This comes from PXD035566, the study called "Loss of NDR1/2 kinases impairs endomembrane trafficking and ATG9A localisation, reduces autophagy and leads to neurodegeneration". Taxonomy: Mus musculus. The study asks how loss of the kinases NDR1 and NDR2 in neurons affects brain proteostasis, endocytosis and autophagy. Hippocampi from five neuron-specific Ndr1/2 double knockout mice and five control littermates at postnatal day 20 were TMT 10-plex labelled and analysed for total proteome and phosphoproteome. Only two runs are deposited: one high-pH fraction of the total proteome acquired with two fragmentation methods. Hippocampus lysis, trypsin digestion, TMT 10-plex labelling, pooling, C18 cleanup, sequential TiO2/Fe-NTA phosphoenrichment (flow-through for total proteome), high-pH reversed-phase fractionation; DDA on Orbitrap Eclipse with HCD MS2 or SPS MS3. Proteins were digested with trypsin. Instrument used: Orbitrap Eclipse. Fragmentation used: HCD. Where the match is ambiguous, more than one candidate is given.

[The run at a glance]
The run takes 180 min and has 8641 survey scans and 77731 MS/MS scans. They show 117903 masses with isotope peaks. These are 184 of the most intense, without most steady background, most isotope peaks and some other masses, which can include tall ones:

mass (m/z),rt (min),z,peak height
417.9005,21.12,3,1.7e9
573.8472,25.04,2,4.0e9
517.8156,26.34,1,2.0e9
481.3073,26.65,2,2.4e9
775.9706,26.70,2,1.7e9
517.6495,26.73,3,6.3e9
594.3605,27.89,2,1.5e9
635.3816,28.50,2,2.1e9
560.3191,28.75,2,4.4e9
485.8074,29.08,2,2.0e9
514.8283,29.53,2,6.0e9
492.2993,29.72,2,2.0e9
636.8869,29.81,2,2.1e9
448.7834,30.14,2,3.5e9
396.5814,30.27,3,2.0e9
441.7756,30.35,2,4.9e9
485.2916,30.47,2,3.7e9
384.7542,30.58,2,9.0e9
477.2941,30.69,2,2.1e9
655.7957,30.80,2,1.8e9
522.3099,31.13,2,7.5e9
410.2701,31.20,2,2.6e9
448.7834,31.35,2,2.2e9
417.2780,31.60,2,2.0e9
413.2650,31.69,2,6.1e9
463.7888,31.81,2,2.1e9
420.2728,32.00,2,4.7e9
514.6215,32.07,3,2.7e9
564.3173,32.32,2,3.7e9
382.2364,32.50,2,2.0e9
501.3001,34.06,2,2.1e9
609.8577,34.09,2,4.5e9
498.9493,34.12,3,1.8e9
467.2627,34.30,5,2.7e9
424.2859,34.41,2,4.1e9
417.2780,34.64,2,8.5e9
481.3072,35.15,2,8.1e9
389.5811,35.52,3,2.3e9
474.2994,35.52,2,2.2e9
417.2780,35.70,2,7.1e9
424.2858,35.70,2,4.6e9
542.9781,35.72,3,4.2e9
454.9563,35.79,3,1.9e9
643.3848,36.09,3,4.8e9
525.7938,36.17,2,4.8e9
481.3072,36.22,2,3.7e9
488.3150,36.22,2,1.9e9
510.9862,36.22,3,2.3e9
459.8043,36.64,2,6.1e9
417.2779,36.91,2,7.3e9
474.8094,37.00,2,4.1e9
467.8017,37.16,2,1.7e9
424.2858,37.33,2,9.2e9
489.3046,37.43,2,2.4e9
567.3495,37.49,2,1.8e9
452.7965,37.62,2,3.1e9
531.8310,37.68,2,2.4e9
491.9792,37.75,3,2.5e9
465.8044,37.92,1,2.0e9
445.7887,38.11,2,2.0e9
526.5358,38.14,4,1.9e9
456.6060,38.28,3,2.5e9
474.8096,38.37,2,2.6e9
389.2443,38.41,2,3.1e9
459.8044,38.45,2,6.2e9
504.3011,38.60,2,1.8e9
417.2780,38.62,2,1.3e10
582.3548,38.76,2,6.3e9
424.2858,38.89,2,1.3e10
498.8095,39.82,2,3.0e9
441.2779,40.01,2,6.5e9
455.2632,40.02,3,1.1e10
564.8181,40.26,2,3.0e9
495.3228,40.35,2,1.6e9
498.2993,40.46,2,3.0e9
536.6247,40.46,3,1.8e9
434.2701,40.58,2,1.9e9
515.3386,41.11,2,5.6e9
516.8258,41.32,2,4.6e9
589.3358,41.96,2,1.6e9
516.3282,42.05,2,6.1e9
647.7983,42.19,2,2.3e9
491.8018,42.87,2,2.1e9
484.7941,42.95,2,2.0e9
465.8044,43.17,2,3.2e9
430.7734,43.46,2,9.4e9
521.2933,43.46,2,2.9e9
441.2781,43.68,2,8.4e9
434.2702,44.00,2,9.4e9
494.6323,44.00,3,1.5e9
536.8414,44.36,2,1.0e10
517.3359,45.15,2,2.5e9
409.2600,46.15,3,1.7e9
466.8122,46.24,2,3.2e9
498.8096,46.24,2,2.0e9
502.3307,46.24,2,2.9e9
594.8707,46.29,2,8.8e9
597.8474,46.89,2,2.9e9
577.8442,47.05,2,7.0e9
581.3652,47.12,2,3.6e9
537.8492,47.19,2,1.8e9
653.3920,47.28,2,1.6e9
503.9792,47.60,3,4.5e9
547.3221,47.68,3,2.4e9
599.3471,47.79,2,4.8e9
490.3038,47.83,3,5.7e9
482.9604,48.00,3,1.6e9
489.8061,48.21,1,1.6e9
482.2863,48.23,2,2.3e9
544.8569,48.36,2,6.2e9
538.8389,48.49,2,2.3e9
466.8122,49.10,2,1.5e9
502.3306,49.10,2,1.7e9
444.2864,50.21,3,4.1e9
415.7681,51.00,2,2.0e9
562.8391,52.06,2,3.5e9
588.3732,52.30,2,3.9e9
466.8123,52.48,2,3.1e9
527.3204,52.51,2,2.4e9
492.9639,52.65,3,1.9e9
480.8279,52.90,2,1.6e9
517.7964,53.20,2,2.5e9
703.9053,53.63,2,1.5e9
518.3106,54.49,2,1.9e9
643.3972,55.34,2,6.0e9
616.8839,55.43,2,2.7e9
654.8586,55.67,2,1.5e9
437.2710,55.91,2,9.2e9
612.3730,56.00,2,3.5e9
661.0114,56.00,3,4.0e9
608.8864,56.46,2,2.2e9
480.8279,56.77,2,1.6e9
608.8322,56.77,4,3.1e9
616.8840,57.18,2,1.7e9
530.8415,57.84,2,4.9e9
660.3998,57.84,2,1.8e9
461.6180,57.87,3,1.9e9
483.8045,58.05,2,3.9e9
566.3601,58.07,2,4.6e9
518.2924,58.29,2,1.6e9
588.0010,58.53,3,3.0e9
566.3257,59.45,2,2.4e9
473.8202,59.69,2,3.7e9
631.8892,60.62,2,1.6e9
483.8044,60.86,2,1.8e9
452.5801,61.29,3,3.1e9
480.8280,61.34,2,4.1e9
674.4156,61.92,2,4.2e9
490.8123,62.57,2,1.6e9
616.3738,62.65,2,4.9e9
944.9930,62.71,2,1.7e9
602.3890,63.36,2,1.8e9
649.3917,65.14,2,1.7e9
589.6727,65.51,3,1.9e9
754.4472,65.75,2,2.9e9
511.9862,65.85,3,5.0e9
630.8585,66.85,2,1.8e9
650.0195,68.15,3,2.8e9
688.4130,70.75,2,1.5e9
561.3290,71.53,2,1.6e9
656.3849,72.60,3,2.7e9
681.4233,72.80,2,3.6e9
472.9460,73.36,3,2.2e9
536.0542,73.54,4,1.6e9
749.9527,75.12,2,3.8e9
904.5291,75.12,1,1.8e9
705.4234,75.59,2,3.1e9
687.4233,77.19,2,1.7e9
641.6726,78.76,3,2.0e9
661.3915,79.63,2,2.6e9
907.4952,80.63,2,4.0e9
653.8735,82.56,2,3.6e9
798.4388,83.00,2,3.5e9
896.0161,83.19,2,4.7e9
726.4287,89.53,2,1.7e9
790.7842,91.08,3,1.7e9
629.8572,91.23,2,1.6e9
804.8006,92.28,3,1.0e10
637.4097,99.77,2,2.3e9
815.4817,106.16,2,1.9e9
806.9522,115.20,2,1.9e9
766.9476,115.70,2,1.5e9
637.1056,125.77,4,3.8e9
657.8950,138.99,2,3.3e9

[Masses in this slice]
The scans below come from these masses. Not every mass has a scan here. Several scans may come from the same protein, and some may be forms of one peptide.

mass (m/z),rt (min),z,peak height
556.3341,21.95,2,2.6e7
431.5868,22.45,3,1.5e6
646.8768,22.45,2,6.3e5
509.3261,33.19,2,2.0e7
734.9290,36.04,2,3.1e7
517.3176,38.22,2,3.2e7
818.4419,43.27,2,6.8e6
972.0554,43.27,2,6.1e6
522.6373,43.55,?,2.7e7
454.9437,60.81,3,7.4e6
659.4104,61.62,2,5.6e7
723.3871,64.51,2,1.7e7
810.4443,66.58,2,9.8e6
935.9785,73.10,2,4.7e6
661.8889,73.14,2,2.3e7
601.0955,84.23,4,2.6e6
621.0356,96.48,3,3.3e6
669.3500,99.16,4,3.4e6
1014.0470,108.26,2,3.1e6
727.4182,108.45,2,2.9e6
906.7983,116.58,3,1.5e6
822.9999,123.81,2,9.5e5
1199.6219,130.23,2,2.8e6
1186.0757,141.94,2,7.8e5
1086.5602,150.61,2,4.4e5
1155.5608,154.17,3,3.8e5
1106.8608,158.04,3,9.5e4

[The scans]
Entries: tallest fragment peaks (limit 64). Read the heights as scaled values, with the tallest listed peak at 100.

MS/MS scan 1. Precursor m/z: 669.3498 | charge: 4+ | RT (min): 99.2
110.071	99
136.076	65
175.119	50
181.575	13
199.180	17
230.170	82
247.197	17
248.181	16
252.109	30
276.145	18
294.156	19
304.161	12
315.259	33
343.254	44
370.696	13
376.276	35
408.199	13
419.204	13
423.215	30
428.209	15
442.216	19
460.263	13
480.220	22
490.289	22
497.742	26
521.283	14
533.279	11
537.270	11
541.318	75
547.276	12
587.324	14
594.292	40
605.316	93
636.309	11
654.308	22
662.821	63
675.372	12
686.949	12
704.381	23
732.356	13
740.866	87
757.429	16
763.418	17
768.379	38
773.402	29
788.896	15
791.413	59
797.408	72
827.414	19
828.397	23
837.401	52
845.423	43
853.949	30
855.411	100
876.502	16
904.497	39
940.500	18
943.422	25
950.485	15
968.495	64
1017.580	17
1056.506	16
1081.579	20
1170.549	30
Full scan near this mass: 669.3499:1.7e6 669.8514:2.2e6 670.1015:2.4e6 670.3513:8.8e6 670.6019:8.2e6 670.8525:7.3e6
Ions assigned:
m/z 175.12: y1 +R
m/z 304.16: y2 +E
m/z 460.26: y3 +R
m/z 845.42: y6 +QQE
m/z 423.22: y6²⁺
m/z 537.27: y8²⁺ +ID
m/z 594.29: y9²⁺ +N
m/z 662.82: y10²⁺ +H
m/z 442.22: y10³⁺
m/z 740.87: y12²⁺ +GV
m/z 797.41: y13²⁺ +L
m/z 853.95: y14²⁺ +L
m/z 343.25: b1 +[+229.1629]-I
m/z 490.29: b2 +M[+15.9949]
m/z 605.32: b3 +D
m/z 768.38: b4 +Y
m/z 855.41: b5 +S
m/z 968.50: b6 +L
m/z 1081.58: b7 +L
m/z 827.41: y6-H2O
m/z 828.40: y6-NH3
m/z 943.42: y7-NH3
m/z 1056.51: y8-NH3
m/z 1170.55: y9-NH3
m/z 654.31: y10-NH3²⁺
m/z 732.36: y12-NH3²⁺
m/z 788.90: y13-NH3²⁺
m/z 541.32: b3-CH4SO
m/z 704.38: b4-CH4SO
m/z 791.41: b5-CH4SO
m/z 837.40: b5-H2O
m/z 904.50: b6-CH4SO
m/z 950.49: b6-H2O
m/z 1017.58: b7-CH4SO
m/z 315.26: a1
m/z 940.50: a6
m/z 252.11: internal-HN
m/z 294.16: internal-GVH
m/z 408.20: internal-GVHN
m/z 480.22: internal-HNID
m/z 110.07: immonium H
m/z 136.08: immonium Y
m/z 230.17: intact tag
Shortlist:
1) [+229.1629]-IM[+15.9949]DYSLLLGVHNIDQQERER: 99%
From: Phosphatidylinositol 4-phosphate 5-kinase type-1 gamma (Pip5k1c, O70161)

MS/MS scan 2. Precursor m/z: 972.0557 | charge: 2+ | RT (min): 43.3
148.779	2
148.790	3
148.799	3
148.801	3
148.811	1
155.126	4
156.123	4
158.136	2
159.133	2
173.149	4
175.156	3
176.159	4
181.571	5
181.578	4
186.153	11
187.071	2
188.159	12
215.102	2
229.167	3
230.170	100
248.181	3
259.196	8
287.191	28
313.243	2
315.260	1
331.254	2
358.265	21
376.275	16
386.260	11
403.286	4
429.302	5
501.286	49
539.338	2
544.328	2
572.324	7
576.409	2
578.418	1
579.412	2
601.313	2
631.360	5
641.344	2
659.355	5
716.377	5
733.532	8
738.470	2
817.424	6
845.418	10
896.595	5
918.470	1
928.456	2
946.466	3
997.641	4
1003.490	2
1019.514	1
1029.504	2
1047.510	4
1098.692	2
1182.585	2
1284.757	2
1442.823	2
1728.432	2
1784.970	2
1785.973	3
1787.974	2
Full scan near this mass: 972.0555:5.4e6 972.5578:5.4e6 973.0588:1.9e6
Ions assigned:
m/z 376.28: y1 +K[+229.1629]
m/z 733.53: y2 +K[+229.1629]
m/z 896.60: y3 +Y
m/z 997.64: y4 +T
m/z 1098.69: y5 +T
m/z 1284.76: y7 +GE
m/z 1442.82: y9 +AS
m/z 287.19: b1 +[+229.1629]-G
m/z 386.26: b2 +V
m/z 501.29: b3 +D
m/z 572.32: b4 +A
m/z 659.36: b5 +S
m/z 716.38: b6 +G
m/z 845.42: b7 +E
m/z 946.47: b8 +T
m/z 1047.51: b9 +T
m/z 641.34: b5-H2O
m/z 928.46: b8-H2O
m/z 1029.50: b9-H2O
m/z 259.20: a1
m/z 358.27: a2
m/z 544.33: a4
m/z 631.36: a5
m/z 817.42: a7
m/z 918.47: a8
m/z 1019.51: a9
m/z 187.07: internal-DA
m/z 215.10: internal-VD
m/z 230.17: intact tag
Shortlist:
1) [+229.1629]-GVDASGETTYK[+229.1629]K[+229.1629]: 99%
From: Phosphatidylinositol 4-phosphate 5-kinase type-1 gamma (Pip5k1c, O70161)

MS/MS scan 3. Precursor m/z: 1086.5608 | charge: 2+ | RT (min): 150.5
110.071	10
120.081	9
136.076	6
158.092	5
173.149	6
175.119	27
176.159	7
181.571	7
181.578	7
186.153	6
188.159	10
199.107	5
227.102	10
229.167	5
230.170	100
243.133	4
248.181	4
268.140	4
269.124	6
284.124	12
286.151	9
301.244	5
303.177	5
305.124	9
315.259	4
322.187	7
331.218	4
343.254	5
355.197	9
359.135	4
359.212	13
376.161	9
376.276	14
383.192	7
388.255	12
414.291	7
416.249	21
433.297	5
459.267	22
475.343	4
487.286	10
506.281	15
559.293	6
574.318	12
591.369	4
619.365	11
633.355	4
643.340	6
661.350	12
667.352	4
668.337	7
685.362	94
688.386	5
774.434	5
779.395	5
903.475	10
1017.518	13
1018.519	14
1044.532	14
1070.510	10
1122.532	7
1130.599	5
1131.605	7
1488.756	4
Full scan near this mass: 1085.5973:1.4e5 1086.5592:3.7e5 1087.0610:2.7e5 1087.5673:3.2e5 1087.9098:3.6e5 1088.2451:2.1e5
Ions assigned:
m/z 175.12: y1 +R
m/z 303.18: y2 +Q
m/z 459.27: y4 +GV
m/z 685.36: y6 +PE
m/z 416.25: b1 +[+229.1629]-W
m/z 487.29: b2 +A
m/z 574.32: b3 +S
m/z 661.35: b4 +S
m/z 774.43: b5 +L
m/z 903.48: b6 +E
m/z 1017.52: b7 +N
m/z 1130.60: b8 +L
m/z 158.09: y1-NH3
m/z 286.15: y2-NH3
m/z 667.35: y6-H2O
m/z 668.34: y6-NH3
m/z 643.34: b4-H2O
m/z 388.26: a1
m/z 633.36: a4
m/z 284.12: internal-PEG
m/z 383.19: internal-PEGV
m/z 230.17: intact tag
m/z 1018.52: b7+i
m/z 1131.61: b8+i
Shortlist:
1) [+229.1629]-WASSLENLLEDPEGVQR: 99%
From: Regulator of G-protein signaling 10 (Rgs10, Q9CQE5)

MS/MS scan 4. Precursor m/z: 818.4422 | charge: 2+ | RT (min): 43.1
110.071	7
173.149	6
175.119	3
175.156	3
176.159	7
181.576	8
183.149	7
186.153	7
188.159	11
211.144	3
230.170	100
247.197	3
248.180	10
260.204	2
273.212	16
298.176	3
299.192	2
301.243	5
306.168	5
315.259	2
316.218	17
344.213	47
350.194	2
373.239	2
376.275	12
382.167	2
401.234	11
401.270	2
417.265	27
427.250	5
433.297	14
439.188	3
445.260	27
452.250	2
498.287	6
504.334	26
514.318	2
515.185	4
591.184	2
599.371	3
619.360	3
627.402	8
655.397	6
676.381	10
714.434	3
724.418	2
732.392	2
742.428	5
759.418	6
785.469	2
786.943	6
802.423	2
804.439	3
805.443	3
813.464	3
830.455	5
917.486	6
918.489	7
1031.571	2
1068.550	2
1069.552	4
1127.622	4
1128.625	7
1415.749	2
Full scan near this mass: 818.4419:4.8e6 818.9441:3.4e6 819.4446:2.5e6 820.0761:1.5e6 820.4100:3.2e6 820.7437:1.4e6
Ions assigned:
m/z 376.28: y1 +K[+229.1629]
m/z 433.30: y2 +G
m/z 504.33: y3 +A
m/z 619.36: y4 +D
m/z 676.38: y5 +G
m/z 344.21: b1 +[+229.1629]-N
m/z 445.26: b2 +T
m/z 655.40: b4 +PI
m/z 742.43: b5 +S
m/z 813.46: b6 +A
m/z 759.42: y6-CH4SO
m/z 830.46: y7-CH4SO
m/z 917.49: y8-CH4SO
m/z 1127.62: y10-CH4SO
m/z 427.25: b2-H2O
m/z 724.42: b5-H2O
m/z 1068.55: b9-CH4SO
m/z 316.22: a1
m/z 417.27: a2
m/z 514.32: a3
m/z 627.40: a4
m/z 714.43: a5
m/z 785.47: a6
m/z 298.18: internal-PIS
m/z 230.17: intact tag
Shortlist:
1) [+229.1629]-NTPISAM[+15.9949]GDAGK[+229.1629]: 99%
From: MAP7 domain-containing protein 2 (Map7d2, A2AG50)

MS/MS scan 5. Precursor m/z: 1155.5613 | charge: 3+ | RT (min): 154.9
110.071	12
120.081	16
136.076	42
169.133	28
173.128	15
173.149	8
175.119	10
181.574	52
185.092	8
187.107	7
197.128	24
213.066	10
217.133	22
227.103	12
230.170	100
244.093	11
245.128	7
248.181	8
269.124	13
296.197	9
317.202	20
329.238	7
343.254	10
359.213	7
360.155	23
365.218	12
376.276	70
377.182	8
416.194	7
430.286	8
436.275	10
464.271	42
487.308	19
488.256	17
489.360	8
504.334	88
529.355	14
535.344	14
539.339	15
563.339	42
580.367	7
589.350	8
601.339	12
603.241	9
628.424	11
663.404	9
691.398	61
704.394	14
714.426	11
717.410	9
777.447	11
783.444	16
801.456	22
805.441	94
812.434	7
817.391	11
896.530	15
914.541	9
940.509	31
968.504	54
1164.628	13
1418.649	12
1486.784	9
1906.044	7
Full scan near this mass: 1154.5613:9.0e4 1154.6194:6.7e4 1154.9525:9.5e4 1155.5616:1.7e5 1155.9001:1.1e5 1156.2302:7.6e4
Ions assigned:
m/z 175.12: y1 +R
m/z 359.21: b1 +[+229.1629]-E
m/z 488.26: b2 +E
m/z 601.34: b3 +L
m/z 714.43: b4 +I
m/z 801.46: b5 +S
m/z 914.54: b6 +I
m/z 783.44: b5-H2O
m/z 896.53: b6-H2O
m/z 120.08: immonium F
m/z 230.17: intact tag
Shortlist:
1) [+229.1629]-EELISIPEFSPVSEM[+15.9949]IPGMSLDQN[+0.9840]GTGNAR: 65%
2) [+229.1629]-EELISIPEFSPVSEM[+15.9949]IPGMSLDQ[+0.9840]NGTGNAR: 5%
From: MAP7 domain-containing protein 2 (Map7d2, A2AG50), if the peptide is right

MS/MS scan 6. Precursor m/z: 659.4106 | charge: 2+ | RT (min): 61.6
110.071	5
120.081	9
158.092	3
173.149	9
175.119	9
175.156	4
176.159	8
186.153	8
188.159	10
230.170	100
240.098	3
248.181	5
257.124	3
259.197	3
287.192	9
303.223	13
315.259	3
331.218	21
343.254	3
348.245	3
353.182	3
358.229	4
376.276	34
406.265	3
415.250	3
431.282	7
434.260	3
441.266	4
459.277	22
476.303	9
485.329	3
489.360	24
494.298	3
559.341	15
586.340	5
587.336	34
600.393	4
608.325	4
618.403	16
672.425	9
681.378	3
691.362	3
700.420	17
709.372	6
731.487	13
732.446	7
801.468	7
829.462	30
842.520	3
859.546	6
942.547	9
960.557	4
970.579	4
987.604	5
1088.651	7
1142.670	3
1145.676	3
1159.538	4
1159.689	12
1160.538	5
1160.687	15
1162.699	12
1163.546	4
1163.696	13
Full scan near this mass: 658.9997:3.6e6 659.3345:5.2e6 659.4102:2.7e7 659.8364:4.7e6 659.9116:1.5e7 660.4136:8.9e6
Ions assigned:
m/z 376.28: y1 +K[+229.1629]
m/z 489.36: y2 +L
m/z 618.40: y3 +E
m/z 731.49: y4 +L
m/z 859.55: y5 +Q
m/z 987.60: y6 +Q
m/z 331.22: b1 +[+229.1629]-T
m/z 459.28: b2 +Q
m/z 587.34: b3 +Q
m/z 700.42: b4 +L
m/z 829.46: b5 +E
m/z 942.55: b6 +L
m/z 600.39: y3-H2O
m/z 842.52: y5-NH3
m/z 970.58: y6-NH3
m/z 441.27: b2-H2O
m/z 303.22: a1
m/z 431.28: a2
m/z 559.34: a3
m/z 672.43: a4
m/z 801.47: a5
m/z 257.12: internal-QQ
m/z 230.17: intact tag
Shortlist:
1) [+229.1629]-TQQLELK[+229.1629]: 50%
2) [+229.1629]-TQQLEIK[+229.1629]: 50%
These differ only by I and L, which have the same mass.
From: MAP7 domain-containing protein 2 (Map7d2, A2AG50) (or a close relative)

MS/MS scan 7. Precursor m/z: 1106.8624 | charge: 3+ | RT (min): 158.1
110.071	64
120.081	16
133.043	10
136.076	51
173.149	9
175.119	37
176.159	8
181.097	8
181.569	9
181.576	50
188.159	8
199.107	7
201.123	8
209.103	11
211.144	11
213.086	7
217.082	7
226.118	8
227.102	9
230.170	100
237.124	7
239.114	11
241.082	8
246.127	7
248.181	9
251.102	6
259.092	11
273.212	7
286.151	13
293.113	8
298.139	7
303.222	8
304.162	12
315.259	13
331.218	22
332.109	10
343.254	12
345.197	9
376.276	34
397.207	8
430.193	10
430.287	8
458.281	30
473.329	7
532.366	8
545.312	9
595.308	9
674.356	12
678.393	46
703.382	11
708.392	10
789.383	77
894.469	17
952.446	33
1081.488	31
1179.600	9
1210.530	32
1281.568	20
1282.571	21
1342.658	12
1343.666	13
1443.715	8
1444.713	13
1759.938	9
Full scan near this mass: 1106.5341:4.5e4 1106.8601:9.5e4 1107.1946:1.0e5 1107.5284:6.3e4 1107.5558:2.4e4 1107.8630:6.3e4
Ions assigned:
m/z 175.12: y1 +R
m/z 678.39: y5
m/z 894.47: y7 +TD
m/z 1179.60: y10 +GLD
m/z 1342.66: y11 +Y
m/z 1443.72: y12 +T
m/z 343.25: b1 +[+229.1629]-I
m/z 458.28: b2 +D
m/z 545.31: b3 +S
m/z 674.36: b4 +E
m/z 789.38: b5 +D
m/z 952.45: b6 +Y
m/z 1081.49: b7 +E
m/z 1210.53: b8 +E
m/z 1281.57: b9 +A
m/z 286.15: y2-NH3
m/z 315.26: a1
m/z 430.29: a2
m/z 209.10: internal-AH
m/z 217.08: internal-SE
m/z 239.11: internal-HT
m/z 241.08: internal-EE-H2O
m/z 259.09: internal-EE
m/z 293.11: internal-YE
m/z 332.11: internal-DSE
m/z 110.07: immonium H
m/z 133.04: immonium C(cam)
m/z 136.08: immonium Y
m/z 230.17: intact tag
m/z 1282.57: b9+i
m/z 1343.67: y11+i
Shortlist:
1) [+229.1629]-IDSEDYEEALC[+57.0215]LAHTYGLDTDLVYQR: 99%
From: Neuroblastoma amplified sequence (Nbas, E9Q411)

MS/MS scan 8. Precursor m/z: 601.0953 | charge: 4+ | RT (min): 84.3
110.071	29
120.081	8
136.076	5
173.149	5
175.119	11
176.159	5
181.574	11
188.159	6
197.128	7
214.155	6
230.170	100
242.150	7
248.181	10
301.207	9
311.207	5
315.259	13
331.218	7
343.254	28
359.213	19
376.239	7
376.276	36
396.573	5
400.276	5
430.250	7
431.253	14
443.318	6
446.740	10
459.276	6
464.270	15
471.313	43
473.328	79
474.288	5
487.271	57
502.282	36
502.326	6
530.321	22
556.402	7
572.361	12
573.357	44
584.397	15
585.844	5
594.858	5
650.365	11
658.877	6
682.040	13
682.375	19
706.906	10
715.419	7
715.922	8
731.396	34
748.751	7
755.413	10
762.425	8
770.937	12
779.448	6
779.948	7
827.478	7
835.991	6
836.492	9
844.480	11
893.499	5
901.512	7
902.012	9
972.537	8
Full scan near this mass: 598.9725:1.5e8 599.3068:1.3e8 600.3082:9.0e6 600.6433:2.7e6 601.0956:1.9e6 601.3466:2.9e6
Ions assigned:
m/z 376.28: y1 +K[+229.1629]
m/z 396.57: y7³⁺
m/z 658.88: y8²⁺ +E
m/z 715.42: y9²⁺ +I
m/z 779.45: y10²⁺ +Q
m/z 835.99: y11²⁺ +L
m/z 901.51: y12²⁺ +M
m/z 359.21: b1 +[+229.1629]-E
m/z 487.27: b2 +Q
m/z 731.40: b4 +IM
m/z 844.48: b5 +L
m/z 972.54: b6 +Q
m/z 585.84: y7-NH3²⁺
m/z 650.37: y8-NH3²⁺
m/z 706.91: y9-NH3²⁺
m/z 770.94: y10-NH3²⁺
m/z 827.48: y11-NH3²⁺
m/z 459.28: a2
m/z 572.36: a3
m/z 230.17: intact tag
m/z 715.92: y9²⁺+i
m/z 779.95: y10²⁺+i
m/z 836.49: y11²⁺+i
m/z 902.01: y12²⁺+i
Shortlist:
1) [+229.1629]-EQIMLQIEQERLERK[+229.1629]: 99%
From: MAP7 domain-containing protein 2 (Map7d2, A2AG50)

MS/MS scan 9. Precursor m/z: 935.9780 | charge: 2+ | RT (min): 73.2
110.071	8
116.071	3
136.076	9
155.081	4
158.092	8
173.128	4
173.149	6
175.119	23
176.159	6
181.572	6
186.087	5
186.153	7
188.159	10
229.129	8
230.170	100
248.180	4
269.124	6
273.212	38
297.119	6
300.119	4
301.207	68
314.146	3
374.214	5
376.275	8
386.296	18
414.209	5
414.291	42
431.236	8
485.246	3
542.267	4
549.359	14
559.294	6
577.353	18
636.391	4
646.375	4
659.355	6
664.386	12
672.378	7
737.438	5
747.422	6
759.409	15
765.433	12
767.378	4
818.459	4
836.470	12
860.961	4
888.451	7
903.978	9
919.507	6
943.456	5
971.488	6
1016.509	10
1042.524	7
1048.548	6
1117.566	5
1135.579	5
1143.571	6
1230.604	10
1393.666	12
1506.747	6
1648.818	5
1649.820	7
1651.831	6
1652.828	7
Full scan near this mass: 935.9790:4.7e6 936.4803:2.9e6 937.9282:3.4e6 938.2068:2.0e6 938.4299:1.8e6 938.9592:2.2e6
Ions assigned:
m/z 175.12: y1 +R
m/z 374.21: y4 +GAA
m/z 431.24: y5 +G
m/z 559.29: y6 +Q
m/z 672.38: y7 +I
m/z 759.41: y8 +S
m/z 888.45: y9 +E
m/z 301.21: b1 +[+229.1629]-A
m/z 414.29: b2 +L
m/z 577.35: b3 +Y
m/z 664.39: b4 +S
m/z 765.43: b5 +T
m/z 836.47: b6 +A
m/z 158.09: y1-NH3
m/z 229.13: y2-NH3
m/z 414.21: y5-NH3
m/z 542.27: y6-NH3
m/z 971.49: y10-CH4SO
m/z 1042.52: y11-CH4SO
m/z 1143.57: y12-CH4SO
m/z 1230.60: y13-CH4SO
m/z 1393.67: y14-CH4SO
m/z 1506.75: y15-CH4SO
m/z 646.38: b4-H2O
m/z 747.42: b5-H2O
m/z 818.46: b6-H2O
m/z 919.51: b7-CH4SO
m/z 1048.55: b8-CH4SO
m/z 1135.58: b9-CH4SO
m/z 273.21: a1
m/z 386.30: a2
m/z 549.36: a3
m/z 636.39: a4
m/z 737.44: a5
m/z 903.98: precursor-CH4SO²⁺
m/z 186.09: internal-QG
m/z 314.15: internal-QGGA
m/z 136.08: immonium Y
m/z 230.17: intact tag
Shortlist:
1) [+229.1629]-ALYSTAM[+15.9949]ESIQGGAAR: 99%
From: Phosphatidylinositol 4-phosphate 5-kinase type-1 gamma (Pip5k1c, O70161)

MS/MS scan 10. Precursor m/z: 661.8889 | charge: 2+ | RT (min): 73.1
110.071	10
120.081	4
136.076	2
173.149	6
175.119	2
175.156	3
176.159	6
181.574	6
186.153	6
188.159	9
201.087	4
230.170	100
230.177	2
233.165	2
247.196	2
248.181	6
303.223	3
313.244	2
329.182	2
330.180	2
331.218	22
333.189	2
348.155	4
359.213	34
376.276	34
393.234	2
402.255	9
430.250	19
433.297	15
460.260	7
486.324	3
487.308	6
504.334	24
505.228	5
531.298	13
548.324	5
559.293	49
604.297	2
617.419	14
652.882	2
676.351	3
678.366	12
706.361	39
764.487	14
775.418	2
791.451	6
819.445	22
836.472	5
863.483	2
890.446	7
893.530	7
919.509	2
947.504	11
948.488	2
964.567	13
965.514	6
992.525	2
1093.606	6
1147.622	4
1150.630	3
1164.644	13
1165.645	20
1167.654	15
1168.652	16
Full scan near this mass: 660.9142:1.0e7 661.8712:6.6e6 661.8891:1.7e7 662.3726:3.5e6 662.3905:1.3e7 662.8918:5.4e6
Ions assigned:
m/z 376.28: y1 +K[+229.1629]
m/z 504.33: y2 +Q
m/z 617.42: y3 +L
m/z 764.49: y4 +F
m/z 893.53: y5 +E
m/z 964.57: y6 +A
m/z 359.21: b1 +[+229.1629]-E
m/z 430.25: b2 +A
m/z 559.29: b3 +E
m/z 706.36: b4 +F
m/z 819.45: b5 +L
m/z 947.50: b6 +Q
m/z 486.32: y2-H2O
m/z 487.31: y2-NH3
m/z 331.22: a1
m/z 402.26: a2
m/z 531.30: a3
m/z 678.37: a4
m/z 791.45: a5
m/z 919.51: a6
m/z 652.88: precursor-H2O²⁺
m/z 201.09: internal-AE
m/z 348.16: internal-AEF
m/z 120.08: immonium F
m/z 230.17: intact tag
Shortlist:
1) [+229.1629]-EAEFLQK[+229.1629]: 99%
From: Phosphatidylinositol 4-phosphate 5-kinase type-1 gamma (Pip5k1c, O70161) (or a close relative)

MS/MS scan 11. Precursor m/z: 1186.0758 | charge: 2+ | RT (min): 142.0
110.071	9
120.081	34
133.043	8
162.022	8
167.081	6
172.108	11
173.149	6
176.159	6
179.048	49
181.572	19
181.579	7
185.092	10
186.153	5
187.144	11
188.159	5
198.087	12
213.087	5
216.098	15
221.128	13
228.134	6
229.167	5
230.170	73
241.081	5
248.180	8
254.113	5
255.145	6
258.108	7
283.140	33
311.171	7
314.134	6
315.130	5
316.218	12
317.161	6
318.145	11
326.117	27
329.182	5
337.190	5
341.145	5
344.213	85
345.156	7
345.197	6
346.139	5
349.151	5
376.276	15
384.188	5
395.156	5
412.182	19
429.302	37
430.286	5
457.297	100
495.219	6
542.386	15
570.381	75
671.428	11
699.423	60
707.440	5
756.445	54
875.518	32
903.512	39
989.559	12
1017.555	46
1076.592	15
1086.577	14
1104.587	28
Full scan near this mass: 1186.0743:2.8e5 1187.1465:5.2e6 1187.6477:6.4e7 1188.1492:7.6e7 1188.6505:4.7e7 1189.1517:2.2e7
Ions assigned:
m/z 179.05: y1 +C[+57.0215]
m/z 326.12: y2 +F
m/z 344.21: b1 +[+229.1629]-N
m/z 457.30: b2 +L
m/z 570.38: b3 +I
m/z 699.42: b4 +E
m/z 756.45: b5 +G
m/z 903.51: b6 +F
m/z 1017.56: b7 +N
m/z 1104.59: b8 +S
m/z 1086.58: b8-H2O
m/z 316.22: a1
m/z 429.30: a2
m/z 542.39: a3
m/z 671.43: a4
m/z 875.52: a6
m/z 989.56: a7
m/z 1076.59: a8
m/z 167.08: internal-SP-H2O
m/z 185.09: internal-SP
m/z 198.09: internal-NT-H2O
m/z 216.10: internal-NT
m/z 228.13: internal-LN
m/z 258.11: internal-QE
m/z 283.14: internal-PGQ
m/z 311.17: internal-TLN-H2O
m/z 315.13: internal-GQE
m/z 329.18: internal-TLN
m/z 349.15: internal-FNS
m/z 412.18: internal-PGQE
m/z 120.08: immonium F
m/z 133.04: immonium C(cam)
m/z 230.17: intact tag
Shortlist:
1) [+229.1629]-NLIEGFNSPGQETTLNTFC[+57.0215]: 99%
From: MAP7 domain-containing protein 2 (Map7d2, A2AG50)

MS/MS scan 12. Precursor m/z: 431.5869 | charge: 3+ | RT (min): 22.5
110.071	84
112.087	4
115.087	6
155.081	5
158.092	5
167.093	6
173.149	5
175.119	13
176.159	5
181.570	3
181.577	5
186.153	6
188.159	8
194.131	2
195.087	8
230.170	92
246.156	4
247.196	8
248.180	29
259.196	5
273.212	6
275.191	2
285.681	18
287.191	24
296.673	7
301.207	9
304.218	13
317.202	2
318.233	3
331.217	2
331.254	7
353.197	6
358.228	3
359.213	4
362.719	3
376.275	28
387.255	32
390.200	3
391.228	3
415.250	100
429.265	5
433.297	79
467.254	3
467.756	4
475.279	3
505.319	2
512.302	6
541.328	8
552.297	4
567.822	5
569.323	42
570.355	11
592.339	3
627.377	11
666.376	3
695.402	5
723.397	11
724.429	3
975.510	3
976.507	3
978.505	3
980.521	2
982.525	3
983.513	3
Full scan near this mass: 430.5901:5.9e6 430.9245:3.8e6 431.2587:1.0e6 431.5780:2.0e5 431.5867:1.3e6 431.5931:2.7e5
Ions assigned:
m/z 376.28: y1 +K[+229.1629]
m/z 433.30: y2 +G
m/z 570.36: y3 +H
m/z 285.68: y3²⁺
m/z 627.38: y4 +G
m/z 724.43: y5 +P
m/z 362.72: y5²⁺
m/z 391.23: y6²⁺ +G
m/z 287.19: b1 +[+229.1629]-G
m/z 415.25: b2 +Q
m/z 512.30: b3 +P
m/z 569.32: b4 +G
m/z 666.38: b5 +P
m/z 723.40: b6 +G
m/z 552.30: b4-NH3
m/z 259.20: a1
m/z 387.26: a2
m/z 541.33: a4
m/z 695.40: a6
m/z 155.08: internal-PG
m/z 167.09: internal-GH-CO
m/z 195.09: internal-GH
m/z 110.07: immonium H
m/z 230.17: intact tag
Shortlist:
1) [+229.1629]-GQPGPGHGK[+229.1629]: 99%
From: Phosphatidylinositol 4-phosphate 5-kinase type-1 gamma (Pip5k1c, O70161)

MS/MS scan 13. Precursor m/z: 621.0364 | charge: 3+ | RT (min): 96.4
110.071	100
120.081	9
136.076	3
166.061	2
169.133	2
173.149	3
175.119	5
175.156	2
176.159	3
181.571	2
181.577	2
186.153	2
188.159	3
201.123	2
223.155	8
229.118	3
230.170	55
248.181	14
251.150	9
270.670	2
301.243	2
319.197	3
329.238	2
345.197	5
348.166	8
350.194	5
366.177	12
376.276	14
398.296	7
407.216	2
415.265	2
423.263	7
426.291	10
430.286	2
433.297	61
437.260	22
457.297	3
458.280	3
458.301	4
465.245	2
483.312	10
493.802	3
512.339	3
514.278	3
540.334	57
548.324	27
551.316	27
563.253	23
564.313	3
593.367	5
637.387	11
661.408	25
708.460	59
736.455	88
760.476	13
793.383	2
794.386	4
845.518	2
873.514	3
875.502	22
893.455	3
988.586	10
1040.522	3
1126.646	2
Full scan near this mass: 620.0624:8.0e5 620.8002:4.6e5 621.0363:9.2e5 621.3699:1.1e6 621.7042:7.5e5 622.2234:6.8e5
Ions assigned:
m/z 376.28: y1 +K[+229.1629]
m/z 433.30: y2 +G
m/z 548.32: y3 +D
m/z 661.41: y4 +L
m/z 760.48: y5 +V
m/z 875.50: y6 +D
m/z 988.59: y7 +L
m/z 426.29: b2 +[+229.1629]-PV
m/z 483.31: b3 +G
m/z 540.33: b4 +G
m/z 637.39: b5 +P
m/z 736.46: b6 +V
m/z 873.51: b7 +H
m/z 437.26: b7²⁺
m/z 493.80: b8²⁺ +L
m/z 551.32: b9²⁺ +D
m/z 398.30: a2
m/z 512.34: a4
m/z 708.46: a6
m/z 845.52: a7
m/z 201.12: internal-LD-CO
m/z 223.16: internal-HL-CO
m/z 229.12: internal-LD
m/z 251.15: internal-HL
m/z 366.18: internal-HLD
m/z 465.25: internal-VHLD
m/z 110.07: immonium H
m/z 230.17: intact tag
Shortlist:
1) [+229.1629]-PVGGPVHLDVLDGK[+229.1629]: 99%
From: MAP7 domain-containing protein 2 (Map7d2, A2AG50)

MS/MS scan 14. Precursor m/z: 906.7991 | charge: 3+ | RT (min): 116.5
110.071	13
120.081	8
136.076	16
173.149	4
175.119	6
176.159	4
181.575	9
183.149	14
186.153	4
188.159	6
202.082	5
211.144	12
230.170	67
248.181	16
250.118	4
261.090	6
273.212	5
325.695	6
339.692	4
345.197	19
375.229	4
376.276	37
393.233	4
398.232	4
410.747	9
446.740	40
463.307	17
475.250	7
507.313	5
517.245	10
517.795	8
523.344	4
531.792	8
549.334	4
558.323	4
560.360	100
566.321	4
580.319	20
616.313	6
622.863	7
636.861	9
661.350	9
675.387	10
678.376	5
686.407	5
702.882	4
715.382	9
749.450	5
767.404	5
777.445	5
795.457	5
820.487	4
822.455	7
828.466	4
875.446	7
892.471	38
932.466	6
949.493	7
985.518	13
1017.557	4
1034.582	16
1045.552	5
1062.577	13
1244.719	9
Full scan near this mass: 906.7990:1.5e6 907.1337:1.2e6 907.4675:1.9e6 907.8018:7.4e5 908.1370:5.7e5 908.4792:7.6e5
Ions assigned:
m/z 376.28: y1 +K[+229.1629]
m/z 463.31: y2 +S
m/z 560.36: y3 +P
m/z 675.39: y4 +D
m/z 822.46: y5 +F
m/z 985.52: y6 +Y
m/z 393.23: b1 +[+229.1629]-Y
m/z 549.33: b2 +R
m/z 678.38: b3 +E
m/z 339.69: b3²⁺
m/z 777.45: b4 +V
m/z 892.47: b5 +N[+0.9840]
m/z 446.74: b5²⁺
m/z 949.49: b6 +G
m/z 475.25: b6²⁺
m/z 1062.58: b7 +L
m/z 531.79: b7²⁺
m/z 580.32: b8²⁺ +P
m/z 636.86: b9²⁺ +I
m/z 661.35: b3-NH3
m/z 875.45: b5-NH3
m/z 932.47: b6-NH3
m/z 1045.55: b7-NH3
m/z 749.45: a4
m/z 1034.58: a7
m/z 183.15: internal-LP-CO
m/z 202.08: internal-SN
m/z 211.14: internal-LP
m/z 261.09: internal-ME
m/z 120.08: immonium F
m/z 136.08: immonium Y
m/z 230.17: intact tag
Shortlist:
1) [+229.1629]-YREVN[+0.9840]GLPIMESNYFDPSK[+229.1629]: 99%
From: NADH dehydrogenase [ubiquinone] 1 beta subcomplex subunit 11, mitochondrial (Ndufb11, O09111)

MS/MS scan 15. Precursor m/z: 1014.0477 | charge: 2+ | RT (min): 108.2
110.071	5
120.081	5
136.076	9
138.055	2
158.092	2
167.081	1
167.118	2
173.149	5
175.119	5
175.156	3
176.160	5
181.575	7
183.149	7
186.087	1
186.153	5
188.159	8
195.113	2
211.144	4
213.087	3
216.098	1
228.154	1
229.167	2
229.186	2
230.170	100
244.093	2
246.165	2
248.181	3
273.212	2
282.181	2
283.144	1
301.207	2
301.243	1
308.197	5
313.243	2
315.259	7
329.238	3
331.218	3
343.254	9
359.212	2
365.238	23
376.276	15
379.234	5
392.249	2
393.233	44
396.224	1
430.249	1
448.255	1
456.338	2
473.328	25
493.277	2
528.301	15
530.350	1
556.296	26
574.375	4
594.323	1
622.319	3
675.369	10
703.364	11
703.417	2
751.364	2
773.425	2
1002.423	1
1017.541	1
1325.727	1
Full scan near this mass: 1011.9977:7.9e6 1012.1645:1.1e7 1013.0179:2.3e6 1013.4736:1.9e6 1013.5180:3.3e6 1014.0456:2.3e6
Ions assigned:
m/z 376.28: y1 +K[+229.1629]
m/z 473.33: y2 +P
m/z 574.38: y3 +T
m/z 703.42: y4 +E
m/z 1017.54: y7 +ANE
m/z 393.23: b1 +[+229.1629]-Y
m/z 556.30: b2 +Y
m/z 703.36: b3 +F
m/z 365.24: a1
m/z 528.30: a2
m/z 675.37: a3
m/z 158.09: internal-AN-CO
m/z 167.12: internal-PP-CO
m/z 183.15: internal-PI-CO
m/z 186.09: internal-AN
m/z 195.11: internal-PP
m/z 211.14: internal-PI
m/z 216.10: internal-NE-CO
m/z 244.09: internal-NE
m/z 282.18: internal-PIA
m/z 308.20: internal-PPI
m/z 379.23: internal-PPIA
m/z 396.22: internal-PIAN
m/z 493.28: internal-PPIAN
m/z 622.32: internal-PPIANE
m/z 120.08: immonium F
m/z 136.08: immonium Y
m/z 230.17: intact tag
Shortlist:
1) [+229.1629]-YYFPPIANEETPK[+229.1629]: 99%
From: MAP7 domain-containing protein 2 (Map7d2, A2AG50)

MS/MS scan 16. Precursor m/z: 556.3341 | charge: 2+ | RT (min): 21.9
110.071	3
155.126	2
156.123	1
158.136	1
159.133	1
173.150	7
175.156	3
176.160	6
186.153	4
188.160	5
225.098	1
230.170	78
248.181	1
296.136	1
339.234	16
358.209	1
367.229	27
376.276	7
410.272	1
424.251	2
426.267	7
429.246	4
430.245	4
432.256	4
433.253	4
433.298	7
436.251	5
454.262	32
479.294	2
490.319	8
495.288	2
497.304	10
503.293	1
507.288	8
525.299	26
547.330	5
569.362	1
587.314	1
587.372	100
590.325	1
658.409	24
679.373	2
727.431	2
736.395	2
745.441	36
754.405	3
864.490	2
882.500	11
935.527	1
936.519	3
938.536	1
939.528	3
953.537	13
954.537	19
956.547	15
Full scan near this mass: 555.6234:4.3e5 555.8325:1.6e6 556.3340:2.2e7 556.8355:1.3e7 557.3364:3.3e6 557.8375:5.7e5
Ions assigned:
m/z 376.28: y1 +K[+229.1629]
m/z 433.30: y2 +G
m/z 490.32: y3 +G
m/z 587.37: y4 +P
m/z 658.41: y5 +A
m/z 745.44: y6 +S
m/z 367.23: b1 +[+229.1629]-H
m/z 454.26: b2 +S
m/z 525.30: b3 +A
m/z 679.37: b5 +PG
m/z 736.40: b6 +G
m/z 569.36: y4-H2O
m/z 727.43: y6-H2O
m/z 436.25: b2-H2O
m/z 507.29: b3-H2O
m/z 339.23: a1
m/z 426.27: a2
m/z 497.30: a3
m/z 547.33: precursor-H2O²⁺
m/z 110.07: immonium H
m/z 230.17: intact tag
Shortlist:
1) [+229.1629]-HSAPGGK[+229.1629]: 99%
From: MAP7 domain-containing protein 2 (Map7d2, A2AG50)

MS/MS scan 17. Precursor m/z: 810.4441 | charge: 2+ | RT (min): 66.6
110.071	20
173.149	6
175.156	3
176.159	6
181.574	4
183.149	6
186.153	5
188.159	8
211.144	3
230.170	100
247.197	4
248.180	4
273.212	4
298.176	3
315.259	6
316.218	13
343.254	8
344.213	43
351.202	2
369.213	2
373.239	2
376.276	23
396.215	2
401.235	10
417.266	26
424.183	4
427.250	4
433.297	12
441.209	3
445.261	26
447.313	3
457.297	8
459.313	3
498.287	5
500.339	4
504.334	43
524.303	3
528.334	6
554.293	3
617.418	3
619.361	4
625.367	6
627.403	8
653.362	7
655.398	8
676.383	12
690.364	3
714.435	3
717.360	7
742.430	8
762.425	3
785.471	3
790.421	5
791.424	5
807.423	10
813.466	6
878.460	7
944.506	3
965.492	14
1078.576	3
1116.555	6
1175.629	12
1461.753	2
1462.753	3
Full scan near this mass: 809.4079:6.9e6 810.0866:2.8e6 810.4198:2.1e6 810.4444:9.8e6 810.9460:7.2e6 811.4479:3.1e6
Against scan 4, this peptide measures about 16.00 Da lighter. Shared peaks include scan 4's b4, b5, b6, y1, y2, y3, y4 and y5.
Ions assigned:
m/z 376.28: y1 +K[+229.1629]
m/z 433.30: y2 +G
m/z 504.33: y3 +A
m/z 619.36: y4 +D
m/z 676.38: y5 +G
m/z 807.42: y6 +M
m/z 878.46: y7 +A
m/z 965.49: y8 +S
m/z 1078.58: y9 +I
m/z 1175.63: y10 +P
m/z 344.21: b1 +[+229.1629]-N
m/z 445.26: b2 +T
m/z 655.40: b4 +PI
m/z 742.43: b5 +S
m/z 813.47: b6 +A
m/z 944.51: b7 +M
m/z 1116.56: b9 +GD
m/z 427.25: b2-H2O
m/z 524.30: b3-H2O
m/z 316.22: a1
m/z 417.27: a2
m/z 627.40: a4
m/z 714.44: a5
m/z 785.47: a6
m/z 183.15: internal-PI-CO
m/z 211.14: internal-PI
m/z 298.18: internal-PIS
m/z 369.21: internal-PISA
m/z 230.17: intact tag
Shortlist:
1) [+229.1629]-NTPISAMGDAGK[+229.1629]: 99%
From: MAP7 domain-containing protein 2 (Map7d2, A2AG50)

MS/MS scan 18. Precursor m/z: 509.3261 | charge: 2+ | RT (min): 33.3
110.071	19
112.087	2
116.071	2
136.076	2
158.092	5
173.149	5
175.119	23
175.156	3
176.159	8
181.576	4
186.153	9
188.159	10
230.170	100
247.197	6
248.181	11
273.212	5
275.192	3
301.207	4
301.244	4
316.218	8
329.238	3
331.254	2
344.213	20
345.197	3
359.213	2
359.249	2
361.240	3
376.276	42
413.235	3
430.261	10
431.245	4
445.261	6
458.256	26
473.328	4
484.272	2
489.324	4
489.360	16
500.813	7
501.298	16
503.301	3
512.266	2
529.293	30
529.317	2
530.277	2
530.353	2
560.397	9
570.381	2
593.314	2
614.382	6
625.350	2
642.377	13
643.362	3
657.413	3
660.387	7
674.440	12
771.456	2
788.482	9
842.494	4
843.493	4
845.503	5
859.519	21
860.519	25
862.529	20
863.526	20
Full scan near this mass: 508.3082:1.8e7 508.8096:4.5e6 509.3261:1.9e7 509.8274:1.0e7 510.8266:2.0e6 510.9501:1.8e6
Ions assigned:
m/z 376.28: y1 +K[+229.1629]
m/z 489.36: y2 +L
m/z 560.40: y3 +A
m/z 674.44: y5 +GG
m/z 344.21: b2 +[+229.1629]-GG
m/z 458.26: b4 +GG
m/z 529.29: b5 +A
m/z 642.38: b6 +L
m/z 359.25: y1-NH3
m/z 657.41: y5-NH3
m/z 316.22: a2
m/z 430.26: a4
m/z 501.30: a5
m/z 614.38: a6
m/z 500.81: precursor-NH3²⁺
m/z 230.17: intact tag
Shortlist:
1) [+229.1629]-GGGGALK[+229.1629]: 95%
From: Uncharacterized protein (9030612E09Rik, Q8CE20)

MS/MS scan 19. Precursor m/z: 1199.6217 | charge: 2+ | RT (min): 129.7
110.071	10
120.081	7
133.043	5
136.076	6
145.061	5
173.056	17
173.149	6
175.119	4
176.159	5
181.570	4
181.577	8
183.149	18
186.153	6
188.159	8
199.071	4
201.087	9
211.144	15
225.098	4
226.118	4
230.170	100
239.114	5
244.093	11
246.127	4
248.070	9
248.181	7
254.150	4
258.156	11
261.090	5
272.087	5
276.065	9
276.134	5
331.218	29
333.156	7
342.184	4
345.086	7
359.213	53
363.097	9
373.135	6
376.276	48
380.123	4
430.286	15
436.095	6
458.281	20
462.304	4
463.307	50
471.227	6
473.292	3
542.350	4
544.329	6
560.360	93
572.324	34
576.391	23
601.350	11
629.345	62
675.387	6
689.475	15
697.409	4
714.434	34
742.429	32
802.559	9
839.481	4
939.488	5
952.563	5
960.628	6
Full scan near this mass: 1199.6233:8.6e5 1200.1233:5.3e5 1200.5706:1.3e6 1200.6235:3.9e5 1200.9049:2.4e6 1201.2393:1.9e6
Compared with scan 14, this peptide measures about 320.15 Da lighter. The peaks in common include scan 14's y1, y2, y3 and y4. Shifted by that mass: that scan's b5 to 572.32 (b3 here), b6 to 629.35 (b4 here), b7 to 742.43 (b5 here).
Ions assigned:
m/z 376.28: y1 +K[+229.1629]
m/z 463.31: y2 +S
m/z 560.36: y3 +P
m/z 675.39: y4 +D
m/z 359.21: b1 +[+229.1629]-E
m/z 458.28: b2 +V
m/z 572.32: b3 +N
m/z 629.35: b4 +G
m/z 742.43: b5 +L
m/z 839.48: b6 +P
m/z 952.56: b7 +I
m/z 542.35: y3-H2O
m/z 331.22: a1
m/z 430.29: a2
m/z 544.33: a3
m/z 601.35: a4
m/z 714.43: a5
m/z 183.15: internal-LP-CO
m/z 211.14: internal-LP
m/z 261.09: internal-ME
m/z 342.18: internal-PIM
m/z 471.23: internal-PIME
m/z 120.08: immonium F
m/z 136.08: immonium Y
m/z 230.17: intact tag
Shortlist:
1) [+229.1629]-EVNGLPIMESNYFDPSK[+229.1629]: 99%
From: NADH dehydrogenase [ubiquinone] 1 beta subcomplex subunit 11, mitochondrial (Ndufb11, O09111)

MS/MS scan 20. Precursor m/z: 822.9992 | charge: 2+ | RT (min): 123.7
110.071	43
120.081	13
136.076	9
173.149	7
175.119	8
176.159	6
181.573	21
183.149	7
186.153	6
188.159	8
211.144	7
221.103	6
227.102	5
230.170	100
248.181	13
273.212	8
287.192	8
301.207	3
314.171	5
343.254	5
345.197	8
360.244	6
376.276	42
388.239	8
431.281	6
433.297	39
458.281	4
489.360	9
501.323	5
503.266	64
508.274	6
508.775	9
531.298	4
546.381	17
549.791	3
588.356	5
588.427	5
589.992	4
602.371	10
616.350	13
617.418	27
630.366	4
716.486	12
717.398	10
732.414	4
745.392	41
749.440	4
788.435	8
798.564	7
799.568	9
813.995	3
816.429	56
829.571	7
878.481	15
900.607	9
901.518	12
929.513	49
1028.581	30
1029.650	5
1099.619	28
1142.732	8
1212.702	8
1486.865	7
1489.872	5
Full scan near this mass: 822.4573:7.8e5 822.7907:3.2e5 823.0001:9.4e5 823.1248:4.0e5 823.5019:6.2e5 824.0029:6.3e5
Ions assigned:
m/z 376.28: y1 +K[+229.1629]
m/z 433.30: y2 +G
m/z 546.38: y3 +I
m/z 617.42: y4 +A
m/z 716.49: y5 +V
m/z 829.57: y6 +L
m/z 900.61: y7 +A
m/z 1029.65: y8 +E
m/z 1142.73: y9 +L
m/z 287.19: b1 +[+229.1629]-G
m/z 388.24: b2 +T
m/z 503.27: b3 +D
m/z 616.35: b4 +L
m/z 745.39: b5 +E
m/z 816.43: b6 +A
m/z 929.51: b7 +L
m/z 1028.58: b8 +V
m/z 1099.62: b9 +A
m/z 1212.70: b10 +I
m/z 360.24: a2
m/z 588.36: a4
m/z 717.40: a5
m/z 788.44: a6
m/z 901.52: a7
m/z 814.00: precursor-H2O²⁺
m/z 314.17: internal-LEA
m/z 230.17: intact tag
Shortlist:
1) [+229.1629]-GTDLEALVAIGK[+229.1629]: 99%
From: Neuroblastoma amplified sequence (Nbas, E9Q411)

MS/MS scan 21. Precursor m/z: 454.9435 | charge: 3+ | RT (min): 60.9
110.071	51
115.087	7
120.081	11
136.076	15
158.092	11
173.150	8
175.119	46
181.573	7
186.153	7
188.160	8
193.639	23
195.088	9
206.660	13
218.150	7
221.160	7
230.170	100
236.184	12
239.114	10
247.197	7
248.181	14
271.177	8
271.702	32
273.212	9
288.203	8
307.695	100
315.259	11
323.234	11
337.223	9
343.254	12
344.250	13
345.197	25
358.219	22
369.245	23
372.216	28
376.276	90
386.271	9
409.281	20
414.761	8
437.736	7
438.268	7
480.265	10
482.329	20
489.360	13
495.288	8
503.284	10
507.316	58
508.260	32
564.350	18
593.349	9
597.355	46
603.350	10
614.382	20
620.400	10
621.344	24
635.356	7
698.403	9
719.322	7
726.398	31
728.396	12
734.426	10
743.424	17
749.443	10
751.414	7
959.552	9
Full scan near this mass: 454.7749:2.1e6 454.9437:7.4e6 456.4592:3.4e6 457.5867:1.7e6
Ions assigned:
m/z 376.28: y1 +K[+229.1629]
m/z 507.32: y2 +M
m/z 620.40: y3 +I
m/z 749.44: y4 +E
m/z 386.27: b1 +[+229.1629]-R
m/z 193.64: b1²⁺
m/z 614.38: b3 +ID
m/z 307.70: b3²⁺
m/z 743.42: b4 +E
m/z 372.22: b4²⁺
m/z 959.55: y6-H2O
m/z 482.33: b2-NH3
m/z 597.36: b3-NH3
m/z 726.40: b4-NH3
m/z 230.17: intact tag
Shortlist:
1) [+229.1629]-RIDEIMK[+229.1629]: 80%
2) [+229.1629]-RLDELMK[+229.1629]: 20%
These differ only by I and L, which have the same mass.
From: MAP7 domain-containing protein 2 (Map7d2, A2AG50) (or a close relative)

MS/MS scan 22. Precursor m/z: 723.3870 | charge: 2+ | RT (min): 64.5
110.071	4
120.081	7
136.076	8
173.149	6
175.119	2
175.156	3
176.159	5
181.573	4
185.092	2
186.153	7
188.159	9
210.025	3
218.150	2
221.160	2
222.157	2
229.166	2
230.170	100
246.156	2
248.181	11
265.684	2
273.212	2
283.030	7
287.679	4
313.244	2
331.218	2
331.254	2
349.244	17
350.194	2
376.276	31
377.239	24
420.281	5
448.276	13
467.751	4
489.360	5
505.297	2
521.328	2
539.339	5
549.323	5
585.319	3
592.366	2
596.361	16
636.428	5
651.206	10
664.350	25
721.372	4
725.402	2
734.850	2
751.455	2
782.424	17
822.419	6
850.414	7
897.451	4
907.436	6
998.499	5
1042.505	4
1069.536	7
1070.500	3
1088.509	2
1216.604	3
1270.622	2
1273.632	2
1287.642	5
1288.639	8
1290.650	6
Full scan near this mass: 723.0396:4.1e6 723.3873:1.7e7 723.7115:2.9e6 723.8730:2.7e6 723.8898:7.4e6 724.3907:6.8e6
Ions assigned:
m/z 376.28: y1 +K[+229.1629]
m/z 539.34: y2 +Y
m/z 596.36: y3 +G
m/z 725.40: y4 +E
m/z 782.42: y5 +G
m/z 897.45: y6 +D
m/z 998.50: y7 +T
m/z 1069.54: y8 +A
m/z 377.24: b1 +[+229.1629]-F
m/z 448.28: b2 +A
m/z 549.32: b3 +T
m/z 664.35: b4 +D
m/z 721.37: b5 +G
m/z 850.41: b6 +E
m/z 907.44: b7 +G
m/z 1070.50: b8 +Y
m/z 349.24: a1
m/z 420.28: a2
m/z 521.33: a3
m/z 822.42: a6
m/z 1042.51: a8
m/z 120.08: immonium F
m/z 136.08: immonium Y
m/z 230.17: intact tag
Shortlist:
1) [+229.1629]-FATDGEGYK[+229.1629]: 90%

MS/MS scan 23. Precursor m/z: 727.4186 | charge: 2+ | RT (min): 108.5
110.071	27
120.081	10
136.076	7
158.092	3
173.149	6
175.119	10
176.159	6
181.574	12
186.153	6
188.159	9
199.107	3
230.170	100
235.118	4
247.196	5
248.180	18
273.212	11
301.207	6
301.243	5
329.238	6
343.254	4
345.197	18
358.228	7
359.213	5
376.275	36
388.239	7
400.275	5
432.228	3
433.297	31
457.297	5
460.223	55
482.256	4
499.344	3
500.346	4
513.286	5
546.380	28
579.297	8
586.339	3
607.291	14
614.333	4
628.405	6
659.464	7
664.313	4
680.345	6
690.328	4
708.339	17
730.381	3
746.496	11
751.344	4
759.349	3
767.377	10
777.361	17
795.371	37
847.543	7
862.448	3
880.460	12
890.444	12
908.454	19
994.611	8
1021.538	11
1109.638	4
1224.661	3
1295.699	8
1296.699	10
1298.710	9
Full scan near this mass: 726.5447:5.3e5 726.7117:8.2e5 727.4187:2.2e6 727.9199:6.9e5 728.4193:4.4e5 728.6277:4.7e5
Ions assigned:
m/z 376.28: y1 +K[+229.1629]
m/z 433.30: y2 +G
m/z 546.38: y3 +I
m/z 659.46: y4 +I
m/z 746.50: y5 +S
m/z 847.54: y6 +T
m/z 994.61: y7 +F
m/z 1109.64: y8 +D
m/z 345.20: b1 +[+229.1629]-D
m/z 460.22: b2 +D
m/z 607.29: b3 +F
m/z 708.34: b4 +T
m/z 795.37: b5 +S
m/z 908.45: b6 +I
m/z 1021.54: b7 +I
m/z 690.33: b4-H2O
m/z 777.36: b5-H2O
m/z 890.44: b6-H2O
m/z 432.23: a2
m/z 579.30: a3
m/z 680.35: a4
m/z 767.38: a5
m/z 880.46: a6
m/z 120.08: immonium F
m/z 230.17: intact tag
Shortlist:
1) [+229.1629]-DDFTSIIGK[+229.1629]: 99%
From: Neuroblastoma amplified sequence (Nbas, E9Q411)

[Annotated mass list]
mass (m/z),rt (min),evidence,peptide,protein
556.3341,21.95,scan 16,[+229.1629]-HSAPGGK[+229.1629],Map7d2
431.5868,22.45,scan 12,[+229.1629]-GQPGPGHGK[+229.1629],Pip5k1c
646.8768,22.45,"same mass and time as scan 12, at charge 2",[+229.1629]-GQPGPGHGK[+229.1629],Pip5k1c
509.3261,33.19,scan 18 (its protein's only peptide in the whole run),[+229.1629]-GGGGALK[+229.1629],Uncharacterized protein (Q8CE20) (rests on one peptide)
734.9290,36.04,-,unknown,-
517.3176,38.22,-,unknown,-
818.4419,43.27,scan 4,[+229.1629]-NTPISAM[+15.9949]GDAGK[+229.1629],Map7d2
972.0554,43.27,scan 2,[+229.1629]-GVDASGETTYK[+229.1629]K[+229.1629],Pip5k1c
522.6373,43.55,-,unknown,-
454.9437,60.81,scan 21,[+229.1629]-RIDEIMK[+229.1629] (I or L uncertain),Map7d2 (or a close relative)
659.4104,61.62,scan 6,[+229.1629]-TQQLELK[+229.1629] (I or L uncertain),Map7d2 (or a close relative)
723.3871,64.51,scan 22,[+229.1629]-FATDGEGYK[+229.1629],-
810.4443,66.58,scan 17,[+229.1629]-NTPISAMGDAGK[+229.1629],Map7d2
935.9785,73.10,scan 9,[+229.1629]-ALYSTAM[+15.9949]ESIQGGAAR,Pip5k1c
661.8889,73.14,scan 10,[+229.1629]-EAEFLQK[+229.1629],Pip5k1c (or a close relative)
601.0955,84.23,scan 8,[+229.1629]-EQIMLQIEQERLERK[+229.1629],Map7d2
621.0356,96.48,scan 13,[+229.1629]-PVGGPVHLDVLDGK[+229.1629],Map7d2
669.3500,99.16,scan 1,[+229.1629]-IM[+15.9949]DYSLLLGVHNIDQQERER,Pip5k1c
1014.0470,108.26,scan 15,[+229.1629]-YYFPPIANEETPK[+229.1629],Map7d2
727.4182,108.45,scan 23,[+229.1629]-DDFTSIIGK[+229.1629],Nbas
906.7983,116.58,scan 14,[+229.1629]-YREVN[+0.9840]GLPIMESNYFDPSK[+229.1629],Ndufb11
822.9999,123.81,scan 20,[+229.1629]-GTDLEALVAIGK[+229.1629],Nbas
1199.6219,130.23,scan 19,[+229.1629]-EVNGLPIMESNYFDPSK[+229.1629],Ndufb11
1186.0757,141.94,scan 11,[+229.1629]-NLIEGFNSPGQETTLNTFC[+57.0215],Map7d2
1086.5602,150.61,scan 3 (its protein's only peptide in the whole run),[+229.1629]-WASSLENLLEDPEGVQR,Rgs10 (rests on one peptide)
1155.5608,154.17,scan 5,[+229.1629]-EELISIPEFSPVSEM[+15.9949]IPGMSLDQN[+0.9840]GTGNAR (uncertain),"Map7d2, if the peptide is right"
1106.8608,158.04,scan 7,[+229.1629]-IDSEDYEEALC[+57.0215]LAHTYGLDTDLVYQR,Nbas

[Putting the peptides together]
- Scans 1, 2, 9, 10 and 12: 5 peptides of Phosphatidylinositol 4-phosphate 5-kinase type-1 gamma (Pip5k1c, O70161). These scans cover residues 48-56, 62-73, 194-200, 314-333 and 352-367 of its 661 residues. 1 of the peptides could also come from a close relative.
- Scans 4, 6, 8, 11, 13, 15, 16, 17 and 21: 8 peptides of MAP7 domain-containing protein 2 (Map7d2, A2AG50). These scans cover residues 160-166, 274-285, 361-373, 425-431, 573-587, 589-595, 669-682 and 763-781 of its 781 residues. 2 of the peptides could also come from a close relative. Scan 5 may belong here too.
- Scans 7, 20 and 23: 3 peptides of Neuroblastoma amplified sequence (Nbas, E9Q411). These scans cover residues 115-123, 533-558 and 608-619 of its 2356 residues.
- Scans 14 and 19: 2 peptides of NADH dehydrogenase [ubiquinone] 1 beta subcomplex subunit 11, mitochondrial (Ndufb11, O09111). These scans cover residues 126-144 of its 151 residues.